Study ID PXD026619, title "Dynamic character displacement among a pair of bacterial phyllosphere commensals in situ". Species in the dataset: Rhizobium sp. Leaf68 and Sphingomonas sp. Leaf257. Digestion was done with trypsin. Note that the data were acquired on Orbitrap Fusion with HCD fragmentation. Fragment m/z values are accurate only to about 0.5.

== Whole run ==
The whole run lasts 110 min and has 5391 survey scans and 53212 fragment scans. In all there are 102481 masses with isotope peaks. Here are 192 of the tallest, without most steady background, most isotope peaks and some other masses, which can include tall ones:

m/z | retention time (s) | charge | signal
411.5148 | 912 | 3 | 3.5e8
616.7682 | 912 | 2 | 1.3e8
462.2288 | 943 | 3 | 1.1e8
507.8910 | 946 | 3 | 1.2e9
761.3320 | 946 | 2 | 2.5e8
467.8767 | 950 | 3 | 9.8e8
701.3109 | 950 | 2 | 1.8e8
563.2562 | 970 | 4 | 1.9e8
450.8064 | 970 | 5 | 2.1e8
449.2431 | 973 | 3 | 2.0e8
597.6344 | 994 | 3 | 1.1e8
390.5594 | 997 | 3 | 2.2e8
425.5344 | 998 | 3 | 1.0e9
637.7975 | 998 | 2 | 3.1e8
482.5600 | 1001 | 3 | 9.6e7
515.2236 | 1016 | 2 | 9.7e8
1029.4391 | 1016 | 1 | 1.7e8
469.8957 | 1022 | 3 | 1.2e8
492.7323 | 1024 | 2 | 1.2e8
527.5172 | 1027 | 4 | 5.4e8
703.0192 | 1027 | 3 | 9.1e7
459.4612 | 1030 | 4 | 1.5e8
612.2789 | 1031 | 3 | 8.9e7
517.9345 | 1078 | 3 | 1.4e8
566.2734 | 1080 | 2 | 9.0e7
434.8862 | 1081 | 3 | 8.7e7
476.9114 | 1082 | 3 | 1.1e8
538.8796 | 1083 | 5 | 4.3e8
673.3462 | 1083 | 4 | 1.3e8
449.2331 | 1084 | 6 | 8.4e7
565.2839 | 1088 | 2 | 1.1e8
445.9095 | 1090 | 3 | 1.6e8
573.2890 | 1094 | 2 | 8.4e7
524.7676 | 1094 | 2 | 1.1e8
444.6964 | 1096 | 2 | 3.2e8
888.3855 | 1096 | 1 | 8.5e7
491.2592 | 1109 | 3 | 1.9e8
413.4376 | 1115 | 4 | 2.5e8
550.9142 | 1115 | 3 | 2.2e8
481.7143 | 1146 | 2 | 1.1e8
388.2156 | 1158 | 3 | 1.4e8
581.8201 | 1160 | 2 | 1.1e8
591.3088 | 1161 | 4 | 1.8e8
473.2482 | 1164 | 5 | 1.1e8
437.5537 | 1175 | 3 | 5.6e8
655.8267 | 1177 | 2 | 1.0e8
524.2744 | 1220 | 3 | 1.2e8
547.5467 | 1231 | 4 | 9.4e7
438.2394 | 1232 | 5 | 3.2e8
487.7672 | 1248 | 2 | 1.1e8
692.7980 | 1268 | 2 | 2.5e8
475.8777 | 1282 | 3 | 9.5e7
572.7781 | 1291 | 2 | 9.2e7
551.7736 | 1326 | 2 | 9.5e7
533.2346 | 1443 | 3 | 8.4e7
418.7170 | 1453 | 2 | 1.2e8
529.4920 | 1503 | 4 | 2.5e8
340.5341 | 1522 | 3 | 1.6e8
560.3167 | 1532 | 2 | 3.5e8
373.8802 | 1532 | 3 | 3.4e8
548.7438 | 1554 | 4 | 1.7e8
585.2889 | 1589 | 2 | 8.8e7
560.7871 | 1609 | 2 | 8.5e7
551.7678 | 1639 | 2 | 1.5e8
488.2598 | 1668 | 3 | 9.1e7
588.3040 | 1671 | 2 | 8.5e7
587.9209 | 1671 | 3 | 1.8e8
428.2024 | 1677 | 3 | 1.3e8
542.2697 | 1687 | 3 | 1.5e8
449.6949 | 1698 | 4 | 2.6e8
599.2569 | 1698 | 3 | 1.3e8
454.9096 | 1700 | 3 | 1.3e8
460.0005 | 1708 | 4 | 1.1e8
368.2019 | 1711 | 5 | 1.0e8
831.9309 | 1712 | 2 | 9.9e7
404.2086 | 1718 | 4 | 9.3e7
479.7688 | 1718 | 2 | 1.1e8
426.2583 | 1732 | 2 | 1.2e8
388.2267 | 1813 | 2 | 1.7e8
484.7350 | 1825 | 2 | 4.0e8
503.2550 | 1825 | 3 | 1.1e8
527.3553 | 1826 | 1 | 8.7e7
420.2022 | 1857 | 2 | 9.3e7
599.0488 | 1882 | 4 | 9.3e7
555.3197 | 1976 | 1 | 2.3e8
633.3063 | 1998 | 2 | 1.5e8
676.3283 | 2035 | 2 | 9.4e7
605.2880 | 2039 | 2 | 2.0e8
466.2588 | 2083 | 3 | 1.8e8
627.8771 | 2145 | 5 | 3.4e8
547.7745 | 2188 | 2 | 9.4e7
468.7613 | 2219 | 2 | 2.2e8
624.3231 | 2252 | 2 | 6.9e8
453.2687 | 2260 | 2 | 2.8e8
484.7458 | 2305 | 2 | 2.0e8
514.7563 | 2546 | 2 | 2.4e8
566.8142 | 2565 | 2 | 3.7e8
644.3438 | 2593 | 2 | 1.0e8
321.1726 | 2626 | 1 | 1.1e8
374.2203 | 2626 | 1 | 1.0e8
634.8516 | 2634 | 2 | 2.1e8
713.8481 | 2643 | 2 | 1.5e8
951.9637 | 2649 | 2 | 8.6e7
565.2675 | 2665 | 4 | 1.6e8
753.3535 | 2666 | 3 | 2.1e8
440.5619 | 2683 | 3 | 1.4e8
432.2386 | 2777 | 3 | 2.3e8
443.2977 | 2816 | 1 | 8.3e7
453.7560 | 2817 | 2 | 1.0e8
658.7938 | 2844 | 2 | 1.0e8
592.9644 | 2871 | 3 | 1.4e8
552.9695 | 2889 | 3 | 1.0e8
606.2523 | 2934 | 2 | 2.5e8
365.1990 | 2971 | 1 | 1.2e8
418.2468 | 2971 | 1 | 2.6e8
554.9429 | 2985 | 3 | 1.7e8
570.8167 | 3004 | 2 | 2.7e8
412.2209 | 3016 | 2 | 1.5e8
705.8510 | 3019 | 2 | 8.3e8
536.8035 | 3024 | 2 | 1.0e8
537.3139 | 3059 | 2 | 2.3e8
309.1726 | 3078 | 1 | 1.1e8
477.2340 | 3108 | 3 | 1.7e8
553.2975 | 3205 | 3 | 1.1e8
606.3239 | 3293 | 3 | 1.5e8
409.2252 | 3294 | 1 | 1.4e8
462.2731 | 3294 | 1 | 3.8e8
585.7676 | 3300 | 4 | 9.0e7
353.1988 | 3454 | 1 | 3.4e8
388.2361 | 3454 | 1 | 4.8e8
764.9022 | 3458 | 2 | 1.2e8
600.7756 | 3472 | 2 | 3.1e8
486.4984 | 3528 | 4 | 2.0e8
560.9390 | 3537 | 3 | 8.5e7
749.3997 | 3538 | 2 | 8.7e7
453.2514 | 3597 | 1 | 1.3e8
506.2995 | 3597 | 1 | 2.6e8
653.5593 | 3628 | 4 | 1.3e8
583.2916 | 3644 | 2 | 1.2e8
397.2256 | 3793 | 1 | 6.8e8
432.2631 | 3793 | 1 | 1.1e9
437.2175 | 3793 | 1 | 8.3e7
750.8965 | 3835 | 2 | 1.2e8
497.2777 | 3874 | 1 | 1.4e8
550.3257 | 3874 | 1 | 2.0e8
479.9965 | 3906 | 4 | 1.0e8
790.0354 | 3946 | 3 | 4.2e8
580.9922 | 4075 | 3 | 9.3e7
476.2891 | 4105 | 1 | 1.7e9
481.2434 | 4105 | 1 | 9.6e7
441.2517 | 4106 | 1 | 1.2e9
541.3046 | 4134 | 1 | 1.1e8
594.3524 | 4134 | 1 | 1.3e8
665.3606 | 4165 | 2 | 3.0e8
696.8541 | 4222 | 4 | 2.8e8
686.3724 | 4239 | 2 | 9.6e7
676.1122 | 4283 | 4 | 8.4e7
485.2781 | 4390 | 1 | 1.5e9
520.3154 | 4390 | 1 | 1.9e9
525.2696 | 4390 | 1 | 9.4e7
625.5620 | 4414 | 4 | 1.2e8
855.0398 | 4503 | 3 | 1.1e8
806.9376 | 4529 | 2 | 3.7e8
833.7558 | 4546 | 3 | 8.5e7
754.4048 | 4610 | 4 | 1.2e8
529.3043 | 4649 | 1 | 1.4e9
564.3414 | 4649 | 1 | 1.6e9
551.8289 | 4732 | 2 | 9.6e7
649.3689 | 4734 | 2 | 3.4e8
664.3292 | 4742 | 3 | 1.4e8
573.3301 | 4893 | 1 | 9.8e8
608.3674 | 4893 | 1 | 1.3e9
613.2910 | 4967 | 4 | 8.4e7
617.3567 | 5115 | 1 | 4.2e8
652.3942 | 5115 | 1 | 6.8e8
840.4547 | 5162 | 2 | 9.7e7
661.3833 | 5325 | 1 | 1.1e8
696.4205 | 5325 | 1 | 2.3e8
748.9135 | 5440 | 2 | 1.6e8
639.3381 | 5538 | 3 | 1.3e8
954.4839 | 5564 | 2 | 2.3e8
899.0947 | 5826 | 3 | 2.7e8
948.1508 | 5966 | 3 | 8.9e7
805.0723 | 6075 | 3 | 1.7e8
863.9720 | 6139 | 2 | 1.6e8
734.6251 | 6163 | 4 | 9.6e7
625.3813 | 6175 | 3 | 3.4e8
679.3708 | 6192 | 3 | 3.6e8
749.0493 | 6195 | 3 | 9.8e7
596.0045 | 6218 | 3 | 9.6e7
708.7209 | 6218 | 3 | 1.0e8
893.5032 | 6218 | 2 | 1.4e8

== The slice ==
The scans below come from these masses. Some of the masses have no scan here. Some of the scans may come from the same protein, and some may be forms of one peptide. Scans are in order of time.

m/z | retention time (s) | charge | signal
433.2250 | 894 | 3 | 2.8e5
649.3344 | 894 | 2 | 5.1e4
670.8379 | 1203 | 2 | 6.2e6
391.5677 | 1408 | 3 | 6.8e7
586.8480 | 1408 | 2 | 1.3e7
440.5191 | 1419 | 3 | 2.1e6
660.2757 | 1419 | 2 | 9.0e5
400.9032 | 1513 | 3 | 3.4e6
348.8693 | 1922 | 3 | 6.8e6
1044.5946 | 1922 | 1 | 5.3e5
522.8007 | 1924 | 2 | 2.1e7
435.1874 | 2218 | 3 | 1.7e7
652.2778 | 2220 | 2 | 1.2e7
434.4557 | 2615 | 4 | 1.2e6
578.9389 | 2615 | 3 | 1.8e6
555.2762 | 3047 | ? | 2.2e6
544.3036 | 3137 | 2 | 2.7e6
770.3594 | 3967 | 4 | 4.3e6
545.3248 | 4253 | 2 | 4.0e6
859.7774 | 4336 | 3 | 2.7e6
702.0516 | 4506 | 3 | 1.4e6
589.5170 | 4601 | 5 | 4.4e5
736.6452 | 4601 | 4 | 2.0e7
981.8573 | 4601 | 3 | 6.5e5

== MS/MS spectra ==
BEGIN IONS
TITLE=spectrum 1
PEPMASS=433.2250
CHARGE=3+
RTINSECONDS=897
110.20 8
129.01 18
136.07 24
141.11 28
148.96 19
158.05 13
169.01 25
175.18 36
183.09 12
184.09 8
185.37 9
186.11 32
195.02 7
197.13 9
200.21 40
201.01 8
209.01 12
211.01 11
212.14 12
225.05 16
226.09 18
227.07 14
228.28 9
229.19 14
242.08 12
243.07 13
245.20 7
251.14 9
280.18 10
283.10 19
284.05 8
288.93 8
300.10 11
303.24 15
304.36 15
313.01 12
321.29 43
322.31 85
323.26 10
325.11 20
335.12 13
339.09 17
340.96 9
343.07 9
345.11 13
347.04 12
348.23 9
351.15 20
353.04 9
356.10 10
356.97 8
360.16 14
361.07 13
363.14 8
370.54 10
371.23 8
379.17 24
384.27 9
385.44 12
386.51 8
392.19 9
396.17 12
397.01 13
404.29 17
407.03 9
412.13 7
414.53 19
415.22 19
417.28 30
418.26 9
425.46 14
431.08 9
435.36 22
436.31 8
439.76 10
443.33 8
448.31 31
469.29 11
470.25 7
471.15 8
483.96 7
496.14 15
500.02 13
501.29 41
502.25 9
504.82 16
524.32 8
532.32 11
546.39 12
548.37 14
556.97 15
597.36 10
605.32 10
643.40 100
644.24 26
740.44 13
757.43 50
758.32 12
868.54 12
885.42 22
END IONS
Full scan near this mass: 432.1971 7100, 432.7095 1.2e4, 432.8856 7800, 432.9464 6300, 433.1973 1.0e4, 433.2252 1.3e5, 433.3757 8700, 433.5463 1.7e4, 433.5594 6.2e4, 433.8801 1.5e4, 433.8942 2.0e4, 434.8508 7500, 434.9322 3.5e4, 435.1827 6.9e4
Match: ANNLQNPENKR (99%)
Protein: DM2 domain-containing protein (HKX05_07450, A0A147JBK9, Sphingomonas sanguinis)
Peak identities: 175.18 = y1; 186.11 = b2; 283.10 = b3-NH3; 300.10 = b3; 303.24 = y2; 322.31 = y5++; 379.17 = y6++; 396.17 = b4-NH3; 417.28 = y3; 418.26 = y3 13C; 443.33 = y7++; 500.02 = y8++; 524.32 = b5-NH3; 546.39 = y4; 556.97 = y9++; 643.40 = y5; 644.24 = y5 13C; 757.43 = y6; 758.32 = y6 13C; 885.42 = y7

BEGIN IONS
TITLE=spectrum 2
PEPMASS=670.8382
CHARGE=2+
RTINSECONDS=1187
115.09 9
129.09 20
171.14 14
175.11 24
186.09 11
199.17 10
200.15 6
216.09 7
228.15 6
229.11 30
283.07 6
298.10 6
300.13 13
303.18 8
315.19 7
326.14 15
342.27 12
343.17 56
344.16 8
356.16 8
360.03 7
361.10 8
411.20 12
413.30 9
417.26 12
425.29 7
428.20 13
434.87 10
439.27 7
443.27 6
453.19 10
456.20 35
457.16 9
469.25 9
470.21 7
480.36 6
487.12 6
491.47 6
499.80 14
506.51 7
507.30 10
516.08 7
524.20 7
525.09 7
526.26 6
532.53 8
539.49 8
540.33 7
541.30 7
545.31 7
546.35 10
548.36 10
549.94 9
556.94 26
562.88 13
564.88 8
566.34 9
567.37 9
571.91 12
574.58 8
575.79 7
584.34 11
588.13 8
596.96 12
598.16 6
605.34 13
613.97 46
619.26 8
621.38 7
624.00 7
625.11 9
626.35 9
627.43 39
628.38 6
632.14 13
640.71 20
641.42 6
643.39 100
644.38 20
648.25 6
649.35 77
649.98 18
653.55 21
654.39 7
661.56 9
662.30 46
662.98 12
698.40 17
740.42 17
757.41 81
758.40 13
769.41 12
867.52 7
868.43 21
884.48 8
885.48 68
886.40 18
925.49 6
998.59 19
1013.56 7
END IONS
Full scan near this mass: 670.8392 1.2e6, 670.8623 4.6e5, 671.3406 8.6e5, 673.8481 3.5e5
Compared with scan 1, this peptide measures about 43.01 Da heavier. Recurring here: that scan's y3, y4, y5, y6, y7, y7++, y8++ and y9++. Moved by the same mass: scan 1's b2 to 229.11, b3 to 343.17.
Match: (+43.01)-ANNLQNPENKR (85%)
Protein: DM2 domain-containing protein (HKX05_07450, A0A147JBK9, Sphingomonas sanguinis)
Peak identities: 115.09 = b1; 175.11 = y1; 229.11 = b2; 303.18 = y2; 315.19 = a3; 326.14 = b3-NH3; 343.17 = b3; 417.26 = y3; 428.20 = a4; 439.27 = b4-NH3; 443.27 = y7++; 456.20 = b4; 457.16 = b4 13C; 499.80 = y8++; 546.35 = y4; 556.94 = y9++; 566.34 = b5-H2O; 567.37 = b5-NH3; 584.34 = b5; 613.97 = y10++; 643.39 = y5; 644.38 = y5 13C; 662.30 = p-H2O++; 698.40 = b6; 740.42 = y6-NH3; 757.41 = y6; 758.40 = y6 13C; 867.52 = y7-H2O; 868.43 = y7-NH3; 885.48 = y7; 886.40 = y7 13C; 998.59 = y8

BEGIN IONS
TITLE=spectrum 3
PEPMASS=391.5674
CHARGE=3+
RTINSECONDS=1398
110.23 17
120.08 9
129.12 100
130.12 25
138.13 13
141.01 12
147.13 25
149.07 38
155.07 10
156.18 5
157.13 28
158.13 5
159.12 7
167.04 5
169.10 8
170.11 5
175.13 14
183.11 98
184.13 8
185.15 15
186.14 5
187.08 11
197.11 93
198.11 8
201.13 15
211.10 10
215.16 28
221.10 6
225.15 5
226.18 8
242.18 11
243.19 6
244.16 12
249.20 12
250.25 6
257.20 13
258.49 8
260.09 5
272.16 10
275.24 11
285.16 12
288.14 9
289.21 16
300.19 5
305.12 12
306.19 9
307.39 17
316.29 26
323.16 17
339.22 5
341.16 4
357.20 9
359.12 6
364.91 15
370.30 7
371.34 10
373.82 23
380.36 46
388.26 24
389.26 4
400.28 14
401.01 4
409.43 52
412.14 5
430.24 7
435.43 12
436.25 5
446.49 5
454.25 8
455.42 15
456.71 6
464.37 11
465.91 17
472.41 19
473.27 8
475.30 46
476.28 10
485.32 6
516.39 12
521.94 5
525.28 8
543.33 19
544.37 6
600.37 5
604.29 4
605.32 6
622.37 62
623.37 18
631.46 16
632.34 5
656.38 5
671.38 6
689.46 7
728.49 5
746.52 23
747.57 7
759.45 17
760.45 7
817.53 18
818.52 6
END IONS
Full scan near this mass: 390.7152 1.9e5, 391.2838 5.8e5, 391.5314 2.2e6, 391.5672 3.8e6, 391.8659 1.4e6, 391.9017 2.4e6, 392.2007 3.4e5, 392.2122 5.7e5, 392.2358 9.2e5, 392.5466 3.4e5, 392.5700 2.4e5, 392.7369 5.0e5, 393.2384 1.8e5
Match: EILADDKLKK (99%)
Protein: DM2 domain-containing protein (HKX05_07450, A0A147JBK9, Sphingomonas sanguinis)
Peak identities: 129.12 = y1-H2O; 147.13 = y1; 215.16 = a2; 225.15 = b2-H2O; 257.20 = y2-H2O; 275.24 = y2; 316.29 = y5++; 370.30 = y3-H2O; 371.34 = y3-NH3; 373.82 = y6++; 388.26 = y3; 389.26 = y3 13C; 409.43 = y7++; 465.91 = y8++; 516.39 = y4; 631.46 = y5; 632.34 = y5 13C; 746.52 = y6; 747.57 = y6 13C; 817.53 = y7; 818.52 = y7 13C

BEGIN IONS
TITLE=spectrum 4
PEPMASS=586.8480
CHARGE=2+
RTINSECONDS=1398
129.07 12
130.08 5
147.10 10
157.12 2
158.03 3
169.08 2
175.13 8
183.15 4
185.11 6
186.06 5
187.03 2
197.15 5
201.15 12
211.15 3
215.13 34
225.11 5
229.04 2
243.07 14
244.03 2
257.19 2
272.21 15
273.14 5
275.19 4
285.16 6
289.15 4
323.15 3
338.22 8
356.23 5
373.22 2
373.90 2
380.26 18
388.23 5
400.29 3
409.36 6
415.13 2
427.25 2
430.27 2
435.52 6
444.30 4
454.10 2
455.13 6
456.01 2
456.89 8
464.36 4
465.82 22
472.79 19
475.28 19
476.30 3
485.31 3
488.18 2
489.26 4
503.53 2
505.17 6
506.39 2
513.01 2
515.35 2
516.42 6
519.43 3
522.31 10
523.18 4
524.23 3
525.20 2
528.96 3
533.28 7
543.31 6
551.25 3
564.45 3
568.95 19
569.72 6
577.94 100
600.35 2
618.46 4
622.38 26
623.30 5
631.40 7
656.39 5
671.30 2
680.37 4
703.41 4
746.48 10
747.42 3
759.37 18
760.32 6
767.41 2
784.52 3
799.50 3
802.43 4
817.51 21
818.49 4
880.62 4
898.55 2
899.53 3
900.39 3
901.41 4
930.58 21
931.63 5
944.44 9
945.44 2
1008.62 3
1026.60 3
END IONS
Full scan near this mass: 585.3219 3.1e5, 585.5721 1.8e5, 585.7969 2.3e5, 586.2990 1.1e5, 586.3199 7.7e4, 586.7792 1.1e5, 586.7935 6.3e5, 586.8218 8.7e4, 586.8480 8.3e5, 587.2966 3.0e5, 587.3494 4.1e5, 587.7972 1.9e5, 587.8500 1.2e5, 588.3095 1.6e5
Same neutral mass as scan 3, at another charge and at about the same time. The peaks in common include scan 3's y1, y2, y3, y4, y5, y6, y7 and y8++.
Match: EILADDKLKK (99%)
Protein: DM2 domain-containing protein (HKX05_07450, A0A147JBK9, Sphingomonas sanguinis)
Peak identities: 129.07 = y1-H2O; 147.10 = y1; 215.13 = a2; 225.11 = b2-H2O; 243.07 = b2; 257.19 = y2-H2O; 275.19 = y2; 338.22 = b3-H2O; 356.23 = b3; 388.23 = y3; 427.25 = b4; 465.82 = y8++; 516.42 = y4; 522.31 = y9++; 577.94 = p-H2O++; 631.40 = y5; 746.48 = y6; 747.42 = y6 13C; 767.41 = b7-H2O; 799.50 = y7-H2O; 817.51 = y7; 818.49 = y7 13C; 898.55 = b8; 930.58 = y8; 931.63 = y8 13C; 1008.62 = b9-H2O

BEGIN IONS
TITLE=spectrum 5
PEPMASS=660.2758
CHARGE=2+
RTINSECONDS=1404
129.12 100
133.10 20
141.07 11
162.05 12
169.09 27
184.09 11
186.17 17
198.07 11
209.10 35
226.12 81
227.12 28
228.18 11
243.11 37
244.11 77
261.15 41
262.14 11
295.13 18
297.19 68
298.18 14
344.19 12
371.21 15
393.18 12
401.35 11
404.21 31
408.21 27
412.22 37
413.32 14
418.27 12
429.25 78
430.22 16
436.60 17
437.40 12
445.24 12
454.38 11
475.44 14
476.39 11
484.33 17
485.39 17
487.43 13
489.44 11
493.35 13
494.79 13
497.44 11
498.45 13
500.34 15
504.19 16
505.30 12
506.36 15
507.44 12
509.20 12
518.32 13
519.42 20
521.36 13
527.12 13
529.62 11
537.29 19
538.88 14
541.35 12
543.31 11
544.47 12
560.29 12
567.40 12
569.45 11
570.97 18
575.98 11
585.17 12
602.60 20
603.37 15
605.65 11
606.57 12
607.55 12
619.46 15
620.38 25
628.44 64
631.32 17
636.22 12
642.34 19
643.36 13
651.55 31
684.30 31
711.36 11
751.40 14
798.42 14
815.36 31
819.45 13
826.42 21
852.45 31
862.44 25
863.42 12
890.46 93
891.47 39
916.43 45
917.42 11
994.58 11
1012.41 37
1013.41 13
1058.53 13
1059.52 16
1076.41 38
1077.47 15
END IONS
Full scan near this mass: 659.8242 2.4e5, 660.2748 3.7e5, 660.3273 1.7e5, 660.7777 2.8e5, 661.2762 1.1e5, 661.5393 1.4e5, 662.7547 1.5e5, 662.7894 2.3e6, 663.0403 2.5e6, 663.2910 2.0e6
Match: DKC(+57.02)TMFEM(+15.99)NK (99%)
Protein: DM2 domain-containing protein (HKX05_07450, A0A147JBK9, Sphingomonas sanguinis)
Peak identities: 129.12 = y1-H2O; 226.12 = b2-H2O; 243.11 = y2-H2O; 244.11 = b2; 261.15 = y2; 404.21 = b3; 408.21 = y3; 537.29 = y4; 538.88 = y8++; 636.22 = b5; 651.55 = p-H2O++; 684.30 = y5; 815.36 = y6; 916.43 = y7; 917.42 = y7 13C; 1076.41 = y8; 1077.47 = y8 13C

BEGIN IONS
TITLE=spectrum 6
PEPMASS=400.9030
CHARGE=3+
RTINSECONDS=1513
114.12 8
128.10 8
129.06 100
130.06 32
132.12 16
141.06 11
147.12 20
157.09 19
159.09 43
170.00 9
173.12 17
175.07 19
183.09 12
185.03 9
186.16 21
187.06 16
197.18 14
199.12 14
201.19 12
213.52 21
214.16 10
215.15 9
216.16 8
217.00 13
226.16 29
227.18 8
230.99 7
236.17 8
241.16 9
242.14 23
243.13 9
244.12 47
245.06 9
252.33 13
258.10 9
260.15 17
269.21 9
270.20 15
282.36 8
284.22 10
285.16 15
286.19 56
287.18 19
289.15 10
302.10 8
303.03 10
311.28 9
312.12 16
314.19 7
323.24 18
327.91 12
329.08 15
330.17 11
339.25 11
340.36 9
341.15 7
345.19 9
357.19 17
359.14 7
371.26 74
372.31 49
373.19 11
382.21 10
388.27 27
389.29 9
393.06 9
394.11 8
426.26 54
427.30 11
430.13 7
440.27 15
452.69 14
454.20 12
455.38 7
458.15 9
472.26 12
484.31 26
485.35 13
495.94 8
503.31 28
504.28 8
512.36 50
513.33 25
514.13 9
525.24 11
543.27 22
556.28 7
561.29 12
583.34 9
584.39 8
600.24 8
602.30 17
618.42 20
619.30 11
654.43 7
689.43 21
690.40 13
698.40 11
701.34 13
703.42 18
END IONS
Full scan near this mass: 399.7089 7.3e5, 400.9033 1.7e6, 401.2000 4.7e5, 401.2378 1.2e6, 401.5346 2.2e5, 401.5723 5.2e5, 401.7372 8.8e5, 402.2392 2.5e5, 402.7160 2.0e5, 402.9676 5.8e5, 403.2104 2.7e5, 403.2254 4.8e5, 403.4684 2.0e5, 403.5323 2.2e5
Match: REILADDKLK (95%)
Protein: DM2 domain-containing protein (HKX05_07450, A0A147JBK9, Sphingomonas sanguinis)
Peak identities: 129.06 = a1 or y1-H2O; 147.12 = y1; 260.15 = y2; 286.19 = b2; 345.19 = y6++; 371.26 = a3; 382.21 = b3-NH3; 388.27 = y3; 389.29 = y3 13C; 503.31 = y4; 504.28 = y4 13C; 512.36 = b4; 583.34 = b5; 618.42 = y5; 689.43 = y6; 698.40 = b6

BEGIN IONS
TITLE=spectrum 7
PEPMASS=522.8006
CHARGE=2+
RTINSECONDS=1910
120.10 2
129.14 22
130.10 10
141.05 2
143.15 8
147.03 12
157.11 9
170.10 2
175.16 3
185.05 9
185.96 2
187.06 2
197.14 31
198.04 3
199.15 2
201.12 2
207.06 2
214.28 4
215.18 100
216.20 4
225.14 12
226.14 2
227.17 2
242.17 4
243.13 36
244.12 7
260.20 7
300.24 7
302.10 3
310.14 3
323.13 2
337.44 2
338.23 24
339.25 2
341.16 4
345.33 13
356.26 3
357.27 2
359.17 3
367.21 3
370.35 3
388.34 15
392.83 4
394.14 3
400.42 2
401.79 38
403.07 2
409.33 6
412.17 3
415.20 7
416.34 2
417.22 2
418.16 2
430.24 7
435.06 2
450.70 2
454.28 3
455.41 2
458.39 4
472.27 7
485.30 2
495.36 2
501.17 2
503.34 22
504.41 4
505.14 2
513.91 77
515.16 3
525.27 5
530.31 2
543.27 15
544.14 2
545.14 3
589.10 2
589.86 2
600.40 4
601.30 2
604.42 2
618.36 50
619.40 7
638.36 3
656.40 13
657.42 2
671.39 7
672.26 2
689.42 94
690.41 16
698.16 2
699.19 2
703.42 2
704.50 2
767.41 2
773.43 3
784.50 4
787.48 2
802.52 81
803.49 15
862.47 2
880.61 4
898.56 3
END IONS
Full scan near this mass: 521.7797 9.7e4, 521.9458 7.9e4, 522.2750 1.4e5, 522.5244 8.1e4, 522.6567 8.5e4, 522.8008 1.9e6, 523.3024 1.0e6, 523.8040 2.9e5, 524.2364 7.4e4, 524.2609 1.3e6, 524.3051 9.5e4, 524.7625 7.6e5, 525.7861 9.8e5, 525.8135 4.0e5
Against scan 3, this peptide measures about 128.09 Da lighter. The peaks in common include that scan's y1. Shifted by that mass: that scan's y3 to 260.20 (y2 here), y4 to 388.34 (y3 here), y5 to 503.34 (y4 here), y6 to 618.36 (y5 here), y7 to 689.42 (y6 here).
Match: EILADDKLK (99%)
Protein: DM2 domain-containing protein (HKX05_07450, A0A147JBK9, Sphingomonas sanguinis)
Peak identities: 129.14 = y1-H2O; 147.03 = y1; 215.18 = a2; 225.14 = b2-H2O; 242.17 = y2-H2O; 243.13 = b2; 260.20 = y2; 338.23 = b3-H2O; 345.33 = y6++; 356.26 = b3; 370.35 = y3-H2O; 388.34 = y3; 401.79 = y7++; 409.33 = b4-H2O; 503.34 = y4; 504.41 = y4 13C; 513.91 = p-H2O++; 600.40 = y5-H2O; 618.36 = y5; 619.40 = y5 13C; 671.39 = y6-H2O; 672.26 = y6-H2O 13C; 689.42 = y6; 690.41 = y6 13C; 784.50 = y7-H2O; 802.52 = y7; 803.49 = y7 13C

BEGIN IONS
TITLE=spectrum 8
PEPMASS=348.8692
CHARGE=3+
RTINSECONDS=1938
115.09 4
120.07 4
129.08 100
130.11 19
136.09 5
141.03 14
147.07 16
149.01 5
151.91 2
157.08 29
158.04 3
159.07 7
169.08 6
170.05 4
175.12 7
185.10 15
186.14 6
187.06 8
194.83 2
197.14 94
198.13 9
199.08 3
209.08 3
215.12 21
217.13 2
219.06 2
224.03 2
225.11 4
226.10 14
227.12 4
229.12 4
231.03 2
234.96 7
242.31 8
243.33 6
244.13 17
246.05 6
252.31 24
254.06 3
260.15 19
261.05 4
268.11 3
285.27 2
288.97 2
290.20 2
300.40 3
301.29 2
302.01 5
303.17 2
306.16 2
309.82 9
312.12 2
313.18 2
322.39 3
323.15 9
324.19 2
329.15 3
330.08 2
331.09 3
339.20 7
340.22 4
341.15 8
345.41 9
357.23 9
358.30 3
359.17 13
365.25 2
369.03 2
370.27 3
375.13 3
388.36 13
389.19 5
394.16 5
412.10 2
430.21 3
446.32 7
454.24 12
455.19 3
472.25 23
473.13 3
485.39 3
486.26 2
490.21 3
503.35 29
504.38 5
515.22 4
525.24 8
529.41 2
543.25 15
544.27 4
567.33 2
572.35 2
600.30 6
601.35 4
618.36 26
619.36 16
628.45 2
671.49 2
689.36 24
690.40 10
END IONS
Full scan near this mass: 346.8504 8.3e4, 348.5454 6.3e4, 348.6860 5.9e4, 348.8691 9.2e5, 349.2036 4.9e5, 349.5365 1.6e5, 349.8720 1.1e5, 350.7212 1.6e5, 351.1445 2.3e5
Same neutral mass as scan 7, in a different charge state and at about the same time. The peaks in common include that scan's y1, y2, y3, y4, y5, y6 and y6++.
Match: EILADDKLK (99%)
Protein: DM2 domain-containing protein (HKX05_07450, A0A147JBK9, Sphingomonas sanguinis)
Peak identities: 129.08 = y1-H2O; 147.07 = y1; 215.12 = a2; 252.31 = y4++; 260.15 = y2; 309.82 = y5++; 345.41 = y6++; 388.36 = y3; 389.19 = y3 13C; 503.35 = y4; 504.38 = y4 13C; 618.36 = y5; 689.36 = y6; 690.40 = y6 13C

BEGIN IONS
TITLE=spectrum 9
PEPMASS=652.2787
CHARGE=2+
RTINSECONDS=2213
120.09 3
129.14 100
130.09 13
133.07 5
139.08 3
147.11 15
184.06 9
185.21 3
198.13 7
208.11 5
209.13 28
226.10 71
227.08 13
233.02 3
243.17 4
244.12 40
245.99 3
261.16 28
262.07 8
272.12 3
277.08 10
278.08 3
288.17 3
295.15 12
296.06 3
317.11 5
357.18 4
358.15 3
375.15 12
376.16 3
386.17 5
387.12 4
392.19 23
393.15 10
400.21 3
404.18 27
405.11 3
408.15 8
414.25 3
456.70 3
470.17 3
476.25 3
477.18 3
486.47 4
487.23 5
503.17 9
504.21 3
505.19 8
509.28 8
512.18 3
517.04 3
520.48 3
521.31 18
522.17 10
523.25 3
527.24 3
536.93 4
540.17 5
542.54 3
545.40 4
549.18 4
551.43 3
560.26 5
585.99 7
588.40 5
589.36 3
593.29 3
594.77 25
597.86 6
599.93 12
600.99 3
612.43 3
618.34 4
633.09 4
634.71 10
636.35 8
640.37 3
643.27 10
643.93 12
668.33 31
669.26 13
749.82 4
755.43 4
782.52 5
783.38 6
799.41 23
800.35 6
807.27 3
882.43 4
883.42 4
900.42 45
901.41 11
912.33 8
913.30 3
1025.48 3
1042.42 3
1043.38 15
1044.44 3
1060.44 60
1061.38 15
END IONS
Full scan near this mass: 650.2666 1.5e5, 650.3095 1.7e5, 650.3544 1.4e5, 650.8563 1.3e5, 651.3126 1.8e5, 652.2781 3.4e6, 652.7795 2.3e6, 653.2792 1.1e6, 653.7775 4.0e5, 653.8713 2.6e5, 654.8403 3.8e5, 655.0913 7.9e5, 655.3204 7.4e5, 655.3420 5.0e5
Against scan 5, this peptide measures about 15.99 Da lighter. The peaks in common include that scan's b2, b3, b5 and y2. Shifted by that mass: that scan's y3 to 392.19, y4 to 521.31, y5 to 668.33, y6 to 799.41, y7 to 900.42.
Match: DKC(+57.02)TMFEMNK (99%)
Protein: DM2 domain-containing protein (HKX05_07450, A0A147JBK9, Sphingomonas sanguinis)
Peak identities: 120.09 = immonium F; 129.14 = y1-H2O; 147.11 = y1; 226.10 = b2-H2O; 243.17 = y2-H2O; 244.12 = b2; 261.16 = y2; 375.15 = y3-NH3; 386.17 = b3-H2O; 392.19 = y3; 404.18 = b3; 405.11 = b3 13C; 477.18 = a4; 487.23 = b4-H2O; 503.17 = y4-H2O; 505.19 = b4; 521.31 = y4; 594.77 = y9++; 618.34 = b5-H2O; 636.35 = b5; 643.27 = p-H2O++; 668.33 = y5; 669.26 = y5 13C; 783.38 = b6; 799.41 = y6; 800.35 = y6 13C; 882.43 = y7-H2O; 883.42 = y7-NH3; 900.42 = y7; 901.41 = y7 13C; 912.33 = b7; 913.30 = b7 13C; 1025.48 = b8-H2O; 1042.42 = y8-H2O; 1043.38 = b8; 1044.44 = b8 13C; 1060.44 = y8; 1061.38 = y8 13C

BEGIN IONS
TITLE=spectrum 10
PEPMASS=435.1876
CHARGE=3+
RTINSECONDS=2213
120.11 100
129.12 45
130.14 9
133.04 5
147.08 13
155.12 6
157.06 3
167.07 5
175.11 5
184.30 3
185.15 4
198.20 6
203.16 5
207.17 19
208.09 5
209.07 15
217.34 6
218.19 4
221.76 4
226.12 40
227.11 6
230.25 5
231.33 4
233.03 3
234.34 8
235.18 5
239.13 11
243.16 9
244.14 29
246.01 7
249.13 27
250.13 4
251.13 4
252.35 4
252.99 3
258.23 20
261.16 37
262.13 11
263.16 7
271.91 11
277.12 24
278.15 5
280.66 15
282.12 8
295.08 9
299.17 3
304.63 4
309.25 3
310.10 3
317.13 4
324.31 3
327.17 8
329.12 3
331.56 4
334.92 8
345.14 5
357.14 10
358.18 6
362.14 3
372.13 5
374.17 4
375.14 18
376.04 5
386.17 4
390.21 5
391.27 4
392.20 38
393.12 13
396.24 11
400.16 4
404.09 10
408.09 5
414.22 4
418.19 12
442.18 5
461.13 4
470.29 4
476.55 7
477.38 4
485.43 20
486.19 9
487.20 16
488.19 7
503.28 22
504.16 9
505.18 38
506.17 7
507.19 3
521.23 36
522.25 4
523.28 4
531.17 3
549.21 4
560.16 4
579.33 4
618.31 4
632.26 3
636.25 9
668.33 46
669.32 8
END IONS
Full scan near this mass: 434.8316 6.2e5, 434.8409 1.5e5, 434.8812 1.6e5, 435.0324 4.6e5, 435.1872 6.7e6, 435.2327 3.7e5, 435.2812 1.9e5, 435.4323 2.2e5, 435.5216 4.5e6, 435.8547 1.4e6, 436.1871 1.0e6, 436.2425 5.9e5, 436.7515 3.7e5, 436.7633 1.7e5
Same neutral mass as scan 9, in a different charge state and at about the same time. The peaks in common include scan 9's b3, b4, b5, y1, y2, y3, y4 and y5.
Match: DKC(+57.02)TMFEMNK (99%)
Protein: DM2 domain-containing protein (HKX05_07450, A0A147JBK9, Sphingomonas sanguinis)
Peak identities: 120.11 = immonium F; 129.12 = y1-H2O; 147.08 = y1; 226.12 = b2-H2O; 243.16 = y2-H2O; 244.14 = b2; 261.16 = y2; 375.14 = y3-NH3; 376.04 = y3-NH3 13C; 392.20 = y3; 393.12 = y3 13C; 404.09 = b3; 487.20 = b4-H2O; 503.28 = y4-H2O; 504.16 = y4-H2O 13C; 505.18 = b4; 506.17 = b4 13C; 521.23 = y4; 636.25 = b5; 668.33 = y5; 669.32 = y5 13C

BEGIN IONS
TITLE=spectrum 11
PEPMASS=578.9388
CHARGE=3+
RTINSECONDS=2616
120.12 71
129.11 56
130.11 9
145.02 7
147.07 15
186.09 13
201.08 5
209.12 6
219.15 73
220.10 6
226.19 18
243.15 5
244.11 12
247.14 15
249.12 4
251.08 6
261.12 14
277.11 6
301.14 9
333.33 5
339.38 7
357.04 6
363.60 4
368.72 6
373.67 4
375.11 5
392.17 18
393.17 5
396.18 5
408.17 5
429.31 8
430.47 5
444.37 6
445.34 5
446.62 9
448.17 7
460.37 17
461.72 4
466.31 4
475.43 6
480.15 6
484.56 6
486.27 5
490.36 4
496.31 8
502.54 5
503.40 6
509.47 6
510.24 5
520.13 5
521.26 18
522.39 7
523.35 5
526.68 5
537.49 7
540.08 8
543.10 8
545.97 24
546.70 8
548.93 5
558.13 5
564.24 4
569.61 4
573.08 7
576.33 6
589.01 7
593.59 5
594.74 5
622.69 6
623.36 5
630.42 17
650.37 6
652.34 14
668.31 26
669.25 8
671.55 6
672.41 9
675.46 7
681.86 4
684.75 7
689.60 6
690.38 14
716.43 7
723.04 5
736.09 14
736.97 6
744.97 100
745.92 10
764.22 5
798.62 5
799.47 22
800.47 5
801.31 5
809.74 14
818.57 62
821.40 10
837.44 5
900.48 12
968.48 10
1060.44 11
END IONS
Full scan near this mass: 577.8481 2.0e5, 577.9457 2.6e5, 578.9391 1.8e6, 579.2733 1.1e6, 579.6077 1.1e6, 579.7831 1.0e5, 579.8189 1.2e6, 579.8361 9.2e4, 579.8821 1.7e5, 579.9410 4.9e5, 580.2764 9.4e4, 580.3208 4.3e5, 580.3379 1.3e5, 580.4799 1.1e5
Relative to scan 9, the neutral mass is about 431.25 Da heavier. The peaks in common include scan 9's y2, y3, y4, y5, y6, y7, y8 and y9++. Shifted by that mass: that scan's b2 to 675.46 (b6 here).
Match: VFGKDKC(+57.02)TMFEMNK (99%)
Protein: DM2 domain-containing protein (HKX05_07450, A0A147JBK9, Sphingomonas sanguinis)
Peak identities: 120.12 = immonium F; 129.11 = y1-H2O; 147.07 = y1; 219.15 = a2; 243.15 = y2-H2O; 244.11 = y2-NH3; 247.14 = b2; 261.12 = y2; 392.17 = y3; 393.17 = y3 13C; 521.26 = y4; 522.39 = y4 13C; 545.97 = y13+++; 594.74 = y9++; 652.34 = y10++; 668.31 = y5; 669.25 = y5 13C; 672.41 = b11++; 675.46 = b6; 716.43 = y11++; 744.97 = y12++; 799.47 = y6; 800.47 = y6 13C; 818.57 = y13++; 900.48 = y7; 1060.44 = y8

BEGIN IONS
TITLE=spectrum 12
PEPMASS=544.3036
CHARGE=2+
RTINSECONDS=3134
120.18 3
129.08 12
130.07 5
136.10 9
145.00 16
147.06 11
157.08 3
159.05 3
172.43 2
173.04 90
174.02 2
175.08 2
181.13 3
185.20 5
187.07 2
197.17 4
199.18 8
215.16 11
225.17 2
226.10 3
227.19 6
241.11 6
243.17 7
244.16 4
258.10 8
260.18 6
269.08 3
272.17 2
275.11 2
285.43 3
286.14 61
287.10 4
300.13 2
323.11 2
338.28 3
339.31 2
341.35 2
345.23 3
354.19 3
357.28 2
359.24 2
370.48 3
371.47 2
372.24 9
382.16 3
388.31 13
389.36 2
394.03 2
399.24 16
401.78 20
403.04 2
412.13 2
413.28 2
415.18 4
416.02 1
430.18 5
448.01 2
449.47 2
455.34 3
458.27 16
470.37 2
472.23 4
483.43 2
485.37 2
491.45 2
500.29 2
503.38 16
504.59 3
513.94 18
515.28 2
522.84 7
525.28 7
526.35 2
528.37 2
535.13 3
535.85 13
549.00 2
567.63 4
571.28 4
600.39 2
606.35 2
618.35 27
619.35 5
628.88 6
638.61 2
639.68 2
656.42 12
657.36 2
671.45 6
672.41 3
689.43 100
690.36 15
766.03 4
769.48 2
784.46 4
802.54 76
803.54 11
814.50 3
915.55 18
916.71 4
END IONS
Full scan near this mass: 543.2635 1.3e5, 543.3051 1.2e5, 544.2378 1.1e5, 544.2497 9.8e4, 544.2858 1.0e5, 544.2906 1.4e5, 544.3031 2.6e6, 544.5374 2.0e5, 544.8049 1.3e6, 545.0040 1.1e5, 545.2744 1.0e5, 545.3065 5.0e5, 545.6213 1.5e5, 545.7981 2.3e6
Relative to scan 7, the neutral mass is about 43.01 Da heavier. Recurring here: scan 7's y1, y2, y3, y4, y5, y6, y7 and y7++. Shifted by that mass: scan 7's b2 to 286.14, b3 to 399.24.
Match: (+43.01)-EILADDKLK (90%)
Protein: DM2 domain-containing protein (HKX05_07450, A0A147JBK9, Sphingomonas sanguinis)
Peak identities: 129.08 = y1-H2O; 145.00 = a1; 147.06 = y1; 173.04 = b1; 258.10 = a2; 260.18 = y2; 286.14 = b2; 388.31 = y3; 389.36 = y3 13C; 399.24 = b3; 401.78 = y7++; 458.27 = y8++; 470.37 = b4; 485.37 = y4-H2O; 503.38 = y4; 600.39 = y5-H2O; 618.35 = y5; 619.35 = y5 13C; 671.45 = y6-H2O; 689.43 = y6; 690.36 = y6 13C; 784.46 = y7-H2O; 802.54 = y7; 803.54 = y7 13C; 915.55 = y8; 916.71 = y8 13C

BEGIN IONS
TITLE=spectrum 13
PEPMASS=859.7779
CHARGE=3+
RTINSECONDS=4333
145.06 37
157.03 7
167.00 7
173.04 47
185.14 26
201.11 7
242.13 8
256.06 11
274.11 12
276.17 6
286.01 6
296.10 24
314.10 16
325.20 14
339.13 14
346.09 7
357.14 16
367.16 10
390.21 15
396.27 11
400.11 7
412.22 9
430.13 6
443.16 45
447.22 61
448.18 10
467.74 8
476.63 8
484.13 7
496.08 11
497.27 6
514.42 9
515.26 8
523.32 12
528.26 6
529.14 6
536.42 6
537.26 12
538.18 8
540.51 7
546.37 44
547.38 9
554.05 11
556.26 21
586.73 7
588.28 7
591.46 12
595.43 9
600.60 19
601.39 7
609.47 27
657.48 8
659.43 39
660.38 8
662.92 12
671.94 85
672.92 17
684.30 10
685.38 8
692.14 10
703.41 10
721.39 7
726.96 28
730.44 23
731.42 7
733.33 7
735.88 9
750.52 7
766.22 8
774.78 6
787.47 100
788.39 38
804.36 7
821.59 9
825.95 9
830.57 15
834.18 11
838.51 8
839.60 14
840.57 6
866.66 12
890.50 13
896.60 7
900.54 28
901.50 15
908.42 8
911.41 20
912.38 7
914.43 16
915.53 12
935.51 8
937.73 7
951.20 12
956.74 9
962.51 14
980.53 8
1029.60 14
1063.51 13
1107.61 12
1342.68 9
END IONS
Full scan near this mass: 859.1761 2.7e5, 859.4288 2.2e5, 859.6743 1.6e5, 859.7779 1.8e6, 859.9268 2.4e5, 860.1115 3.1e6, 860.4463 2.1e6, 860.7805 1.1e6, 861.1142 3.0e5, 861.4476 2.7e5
Match: TATTGTGIHAPVQPSEELGAIVGNEK (99%)
Protein: DM2 domain-containing protein (HKX05_07450, A0A147JBK9, Sphingomonas sanguinis)
Peak identities: 145.06 = a2; 173.04 = b2; 256.06 = b3-H2O; 274.11 = b3; 276.17 = y2; 390.21 = y3; 430.13 = y4-NH3; 447.22 = y4; 448.18 = y4 13C; 528.26 = y5-H2O; 546.37 = y5; 547.38 = y5 13C; 609.47 = b13-H2O++; 659.43 = y6; 660.38 = y6 13C; 671.94 = y13++; 703.41 = b8; 730.44 = y7; 731.42 = y7 13C; 735.88 = y14++; 787.47 = y8; 788.39 = y8 13C; 830.57 = b17-H2O++; 834.18 = y16++; 839.60 = b17++; 900.54 = y9; 901.50 = y9 13C; 911.41 = b10; 912.38 = b10 13C; 951.20 = b20-H2O++; 980.53 = a11; 1029.60 = y10; 1107.61 = b12; 1342.68 = y13

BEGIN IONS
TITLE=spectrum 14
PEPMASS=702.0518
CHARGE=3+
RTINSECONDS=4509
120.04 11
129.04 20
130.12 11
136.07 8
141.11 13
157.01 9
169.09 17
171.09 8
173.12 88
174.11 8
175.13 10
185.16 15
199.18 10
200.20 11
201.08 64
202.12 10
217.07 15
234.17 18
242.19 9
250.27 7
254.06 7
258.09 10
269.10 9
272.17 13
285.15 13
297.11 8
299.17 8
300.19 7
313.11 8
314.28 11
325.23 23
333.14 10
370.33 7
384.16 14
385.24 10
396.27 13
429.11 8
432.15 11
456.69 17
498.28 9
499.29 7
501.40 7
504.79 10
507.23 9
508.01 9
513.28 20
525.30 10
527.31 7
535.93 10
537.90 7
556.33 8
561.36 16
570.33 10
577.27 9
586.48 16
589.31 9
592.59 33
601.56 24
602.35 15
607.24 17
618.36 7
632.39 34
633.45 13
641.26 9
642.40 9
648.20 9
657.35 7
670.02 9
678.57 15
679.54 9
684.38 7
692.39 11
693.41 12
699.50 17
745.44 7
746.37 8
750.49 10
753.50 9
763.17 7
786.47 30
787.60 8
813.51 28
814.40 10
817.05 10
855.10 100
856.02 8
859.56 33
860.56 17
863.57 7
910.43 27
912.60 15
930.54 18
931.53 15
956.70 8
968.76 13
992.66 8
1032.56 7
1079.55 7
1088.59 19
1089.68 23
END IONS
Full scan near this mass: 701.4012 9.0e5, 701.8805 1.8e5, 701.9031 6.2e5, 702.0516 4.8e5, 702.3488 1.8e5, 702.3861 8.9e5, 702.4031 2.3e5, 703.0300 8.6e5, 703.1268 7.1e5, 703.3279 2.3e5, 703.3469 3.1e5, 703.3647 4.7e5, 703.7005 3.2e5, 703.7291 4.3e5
Match: APVQPSEELGAIVGNEKLPR (99%)
Protein: DM2 domain-containing protein (HKX05_07450, A0A147JBK9, Sphingomonas sanguinis)
Peak identities: 141.11 = a2; 169.09 = b2; 175.13 = y1; 250.27 = b3-H2O; 272.17 = y2; 396.27 = b4; 504.79 = b10++; 513.28 = y4; 577.27 = y11++; 642.40 = y5; 763.17 = y14++; 813.51 = y7; 814.40 = y7 13C; 855.10 = y16++; 912.60 = y8; 968.76 = y18++; 1079.55 = b11

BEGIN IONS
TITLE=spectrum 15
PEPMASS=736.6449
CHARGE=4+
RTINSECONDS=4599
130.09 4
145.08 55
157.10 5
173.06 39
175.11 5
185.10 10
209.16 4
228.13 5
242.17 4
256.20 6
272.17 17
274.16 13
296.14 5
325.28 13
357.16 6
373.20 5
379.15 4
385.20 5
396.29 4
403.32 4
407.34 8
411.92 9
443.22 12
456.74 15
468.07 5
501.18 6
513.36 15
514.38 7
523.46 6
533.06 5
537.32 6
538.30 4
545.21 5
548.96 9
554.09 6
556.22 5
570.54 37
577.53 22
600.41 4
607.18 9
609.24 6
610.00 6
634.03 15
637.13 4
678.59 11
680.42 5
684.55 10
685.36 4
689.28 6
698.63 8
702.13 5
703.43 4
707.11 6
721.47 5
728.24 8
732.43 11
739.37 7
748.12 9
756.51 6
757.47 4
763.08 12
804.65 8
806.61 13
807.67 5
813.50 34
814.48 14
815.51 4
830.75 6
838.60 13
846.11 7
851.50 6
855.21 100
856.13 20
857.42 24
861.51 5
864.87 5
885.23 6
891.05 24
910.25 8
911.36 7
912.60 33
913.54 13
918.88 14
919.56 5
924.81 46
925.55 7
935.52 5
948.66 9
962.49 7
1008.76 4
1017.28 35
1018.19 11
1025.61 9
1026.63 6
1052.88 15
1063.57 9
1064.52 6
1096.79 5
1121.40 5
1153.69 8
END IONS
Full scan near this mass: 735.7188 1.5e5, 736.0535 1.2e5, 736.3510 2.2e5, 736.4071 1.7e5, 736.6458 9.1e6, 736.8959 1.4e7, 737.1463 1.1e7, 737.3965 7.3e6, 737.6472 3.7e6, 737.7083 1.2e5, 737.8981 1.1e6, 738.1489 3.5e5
Relative to scan 13, this peptide measures about 366.24 Da heavier. The peaks in common include that scan's b2, b3 and b8. Moved by the same mass: scan 13's y3 to 756.51 (y6 here), y4 to 813.50 (y7 here), y5 to 912.60 (y8 here), y6 to 1025.61 (y9 here), y7 to 1096.79 (y10 here).
Match: TATTGTGIHAPVQPSEELGAIVGNEKLPR (99%)
Protein: DM2 domain-containing protein (HKX05_07450, A0A147JBK9, Sphingomonas sanguinis)
Peak identities: 145.08 = a2; 157.10 = y1-H2O; 173.06 = b2; 175.11 = y1; 272.17 = y2; 274.16 = b3; 357.16 = b4-H2O; 385.20 = y3; 513.36 = y4; 514.38 = y4 13C; 548.96 = y10++; 570.54 = y16+++; 577.53 = y11++; 634.03 = y12++; 678.59 = y19+++; 698.63 = y13++; 703.43 = b8; 732.43 = p-H2O++++; 748.12 = y21+++; 756.51 = y6; 763.08 = y14++; 806.61 = y15++; 813.50 = y7; 814.48 = y7 13C; 855.21 = y16++; 857.42 = y25+++; 891.05 = y26+++; 912.60 = y8; 913.54 = y8 13C; 924.81 = b19++ or y27+++; 1017.28 = y19++; 1025.61 = y9; 1026.63 = y9 13C; 1052.88 = y20++; 1096.79 = y10; 1153.69 = y11

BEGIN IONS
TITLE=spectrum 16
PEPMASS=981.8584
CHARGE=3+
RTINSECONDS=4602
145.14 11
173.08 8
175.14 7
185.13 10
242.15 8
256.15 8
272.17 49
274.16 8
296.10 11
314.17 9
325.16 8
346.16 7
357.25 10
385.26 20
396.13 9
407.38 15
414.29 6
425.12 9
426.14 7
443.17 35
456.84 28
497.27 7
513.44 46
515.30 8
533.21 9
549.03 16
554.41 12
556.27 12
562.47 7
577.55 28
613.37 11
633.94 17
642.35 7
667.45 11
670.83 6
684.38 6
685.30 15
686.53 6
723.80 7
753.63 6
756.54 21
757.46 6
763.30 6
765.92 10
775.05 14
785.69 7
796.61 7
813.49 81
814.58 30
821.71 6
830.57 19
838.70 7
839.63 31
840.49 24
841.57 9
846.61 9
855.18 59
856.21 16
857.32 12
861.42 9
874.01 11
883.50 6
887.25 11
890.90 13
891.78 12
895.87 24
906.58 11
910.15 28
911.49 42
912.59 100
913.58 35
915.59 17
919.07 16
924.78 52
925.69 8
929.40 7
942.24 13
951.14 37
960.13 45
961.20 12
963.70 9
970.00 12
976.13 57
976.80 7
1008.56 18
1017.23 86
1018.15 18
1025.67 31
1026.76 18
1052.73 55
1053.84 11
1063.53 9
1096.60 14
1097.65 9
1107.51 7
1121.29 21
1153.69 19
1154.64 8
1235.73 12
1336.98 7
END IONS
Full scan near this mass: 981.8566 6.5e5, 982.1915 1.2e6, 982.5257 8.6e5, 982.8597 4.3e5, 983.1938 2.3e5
The same neutral mass as scan 15, at another charge and at about the same time. Shared peaks include scan 15's y10, y10++, y11, y11++, y12++, y16++, y19++ and y20++.
Match: TATTGTGIHAPVQPSEELGAIVGNEKLPR (99%)
Protein: DM2 domain-containing protein (HKX05_07450, A0A147JBK9, Sphingomonas sanguinis)
Peak identities: 145.14 = a2; 173.08 = b2; 175.14 = y1; 256.15 = b3-H2O; 272.17 = y2; 274.16 = b3; 357.25 = b4-H2O; 385.26 = y3; 407.38 = y7++; 414.29 = b5-H2O; 513.44 = y4; 515.30 = b6-H2O; 533.21 = b6; 549.03 = y10++; 554.41 = b12++; 577.55 = y11++; 613.37 = y17+++; 633.94 = y12++; 642.35 = y5; 685.30 = b8-H2O; 756.54 = y6; 757.46 = y6 13C; 765.92 = b16-H2O++; 775.05 = b16++; 813.49 = y7; 814.58 = y7 13C; 830.57 = b17-H2O++; 839.63 = b17++; 855.18 = y16++; 883.50 = a10; 895.87 = b18++; 910.15 = y17-H2O++; 911.49 = b10; 912.59 = y8; 913.58 = y8 13C; 915.59 = b19-H2O++; 919.07 = y17++; 924.78 = b19++ or y27+++; 951.14 = b20-H2O++; 960.13 = b20++; 976.13 = p-H2O+++; 1008.56 = b11; 1017.23 = y19++; 1025.67 = y9; 1026.76 = y9 13C; 1052.73 = y20++; 1096.60 = y10; 1097.65 = y10 13C; 1107.51 = b12; 1121.29 = y21++; 1153.69 = y11; 1154.64 = y11 13C; 1235.73 = b13; 1336.98 = b27++

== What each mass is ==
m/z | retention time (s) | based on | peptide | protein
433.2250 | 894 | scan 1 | ANNLQNPENKR | DM2 domain-containing protein (A0A147JBK9)
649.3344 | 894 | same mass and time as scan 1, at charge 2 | ANNLQNPENKR | DM2 domain-containing protein (A0A147JBK9)
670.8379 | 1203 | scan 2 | (+43.01)-ANNLQNPENKR | DM2 domain-containing protein (A0A147JBK9)
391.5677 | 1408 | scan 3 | EILADDKLKK | DM2 domain-containing protein (A0A147JBK9)
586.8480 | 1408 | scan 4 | EILADDKLKK | DM2 domain-containing protein (A0A147JBK9)
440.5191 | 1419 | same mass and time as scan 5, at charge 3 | DKC(+57.02)TMFEM(+15.99)NK | DM2 domain-containing protein (A0A147JBK9)
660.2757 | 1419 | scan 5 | DKC(+57.02)TMFEM(+15.99)NK | DM2 domain-containing protein (A0A147JBK9)
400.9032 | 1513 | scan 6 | REILADDKLK | DM2 domain-containing protein (A0A147JBK9)
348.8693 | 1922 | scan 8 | EILADDKLK | DM2 domain-containing protein (A0A147JBK9)
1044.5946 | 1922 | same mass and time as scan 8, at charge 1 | EILADDKLK | DM2 domain-containing protein (A0A147JBK9)
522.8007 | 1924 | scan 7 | EILADDKLK | DM2 domain-containing protein (A0A147JBK9)
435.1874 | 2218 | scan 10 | DKC(+57.02)TMFEMNK | DM2 domain-containing protein (A0A147JBK9)
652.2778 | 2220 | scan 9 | DKC(+57.02)TMFEMNK | DM2 domain-containing protein (A0A147JBK9)
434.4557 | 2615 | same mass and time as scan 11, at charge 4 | VFGKDKC(+57.02)TMFEMNK | DM2 domain-containing protein (A0A147JBK9)
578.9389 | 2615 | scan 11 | VFGKDKC(+57.02)TMFEMNK | DM2 domain-containing protein (A0A147JBK9)
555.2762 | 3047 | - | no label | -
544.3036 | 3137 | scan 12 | (+43.01)-EILADDKLK | DM2 domain-containing protein (A0A147JBK9)
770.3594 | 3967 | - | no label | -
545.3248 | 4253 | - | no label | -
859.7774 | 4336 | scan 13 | TATTGTGIHAPVQPSEELGAIVGNEK | DM2 domain-containing protein (A0A147JBK9)
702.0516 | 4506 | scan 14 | APVQPSEELGAIVGNEKLPR | DM2 domain-containing protein (A0A147JBK9)
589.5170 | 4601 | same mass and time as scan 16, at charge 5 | TATTGTGIHAPVQPSEELGAIVGNEKLPR | DM2 domain-containing protein (A0A147JBK9)
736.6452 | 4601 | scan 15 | TATTGTGIHAPVQPSEELGAIVGNEKLPR | DM2 domain-containing protein (A0A147JBK9)
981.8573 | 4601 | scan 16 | TATTGTGIHAPVQPSEELGAIVGNEKLPR | DM2 domain-containing protein (A0A147JBK9)

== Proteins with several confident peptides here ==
- Scans 1, 2, 3, 4, 5, 6, 7, 8, 9, 10, 11, 12, 13, 14, 15 and 16: 9 peptides of DM2 domain-containing protein (HKX05_07450, A0A147JBK9, Sphingomonas sanguinis). These scans cover residues 3-31 and 44-78 of its 86 residues.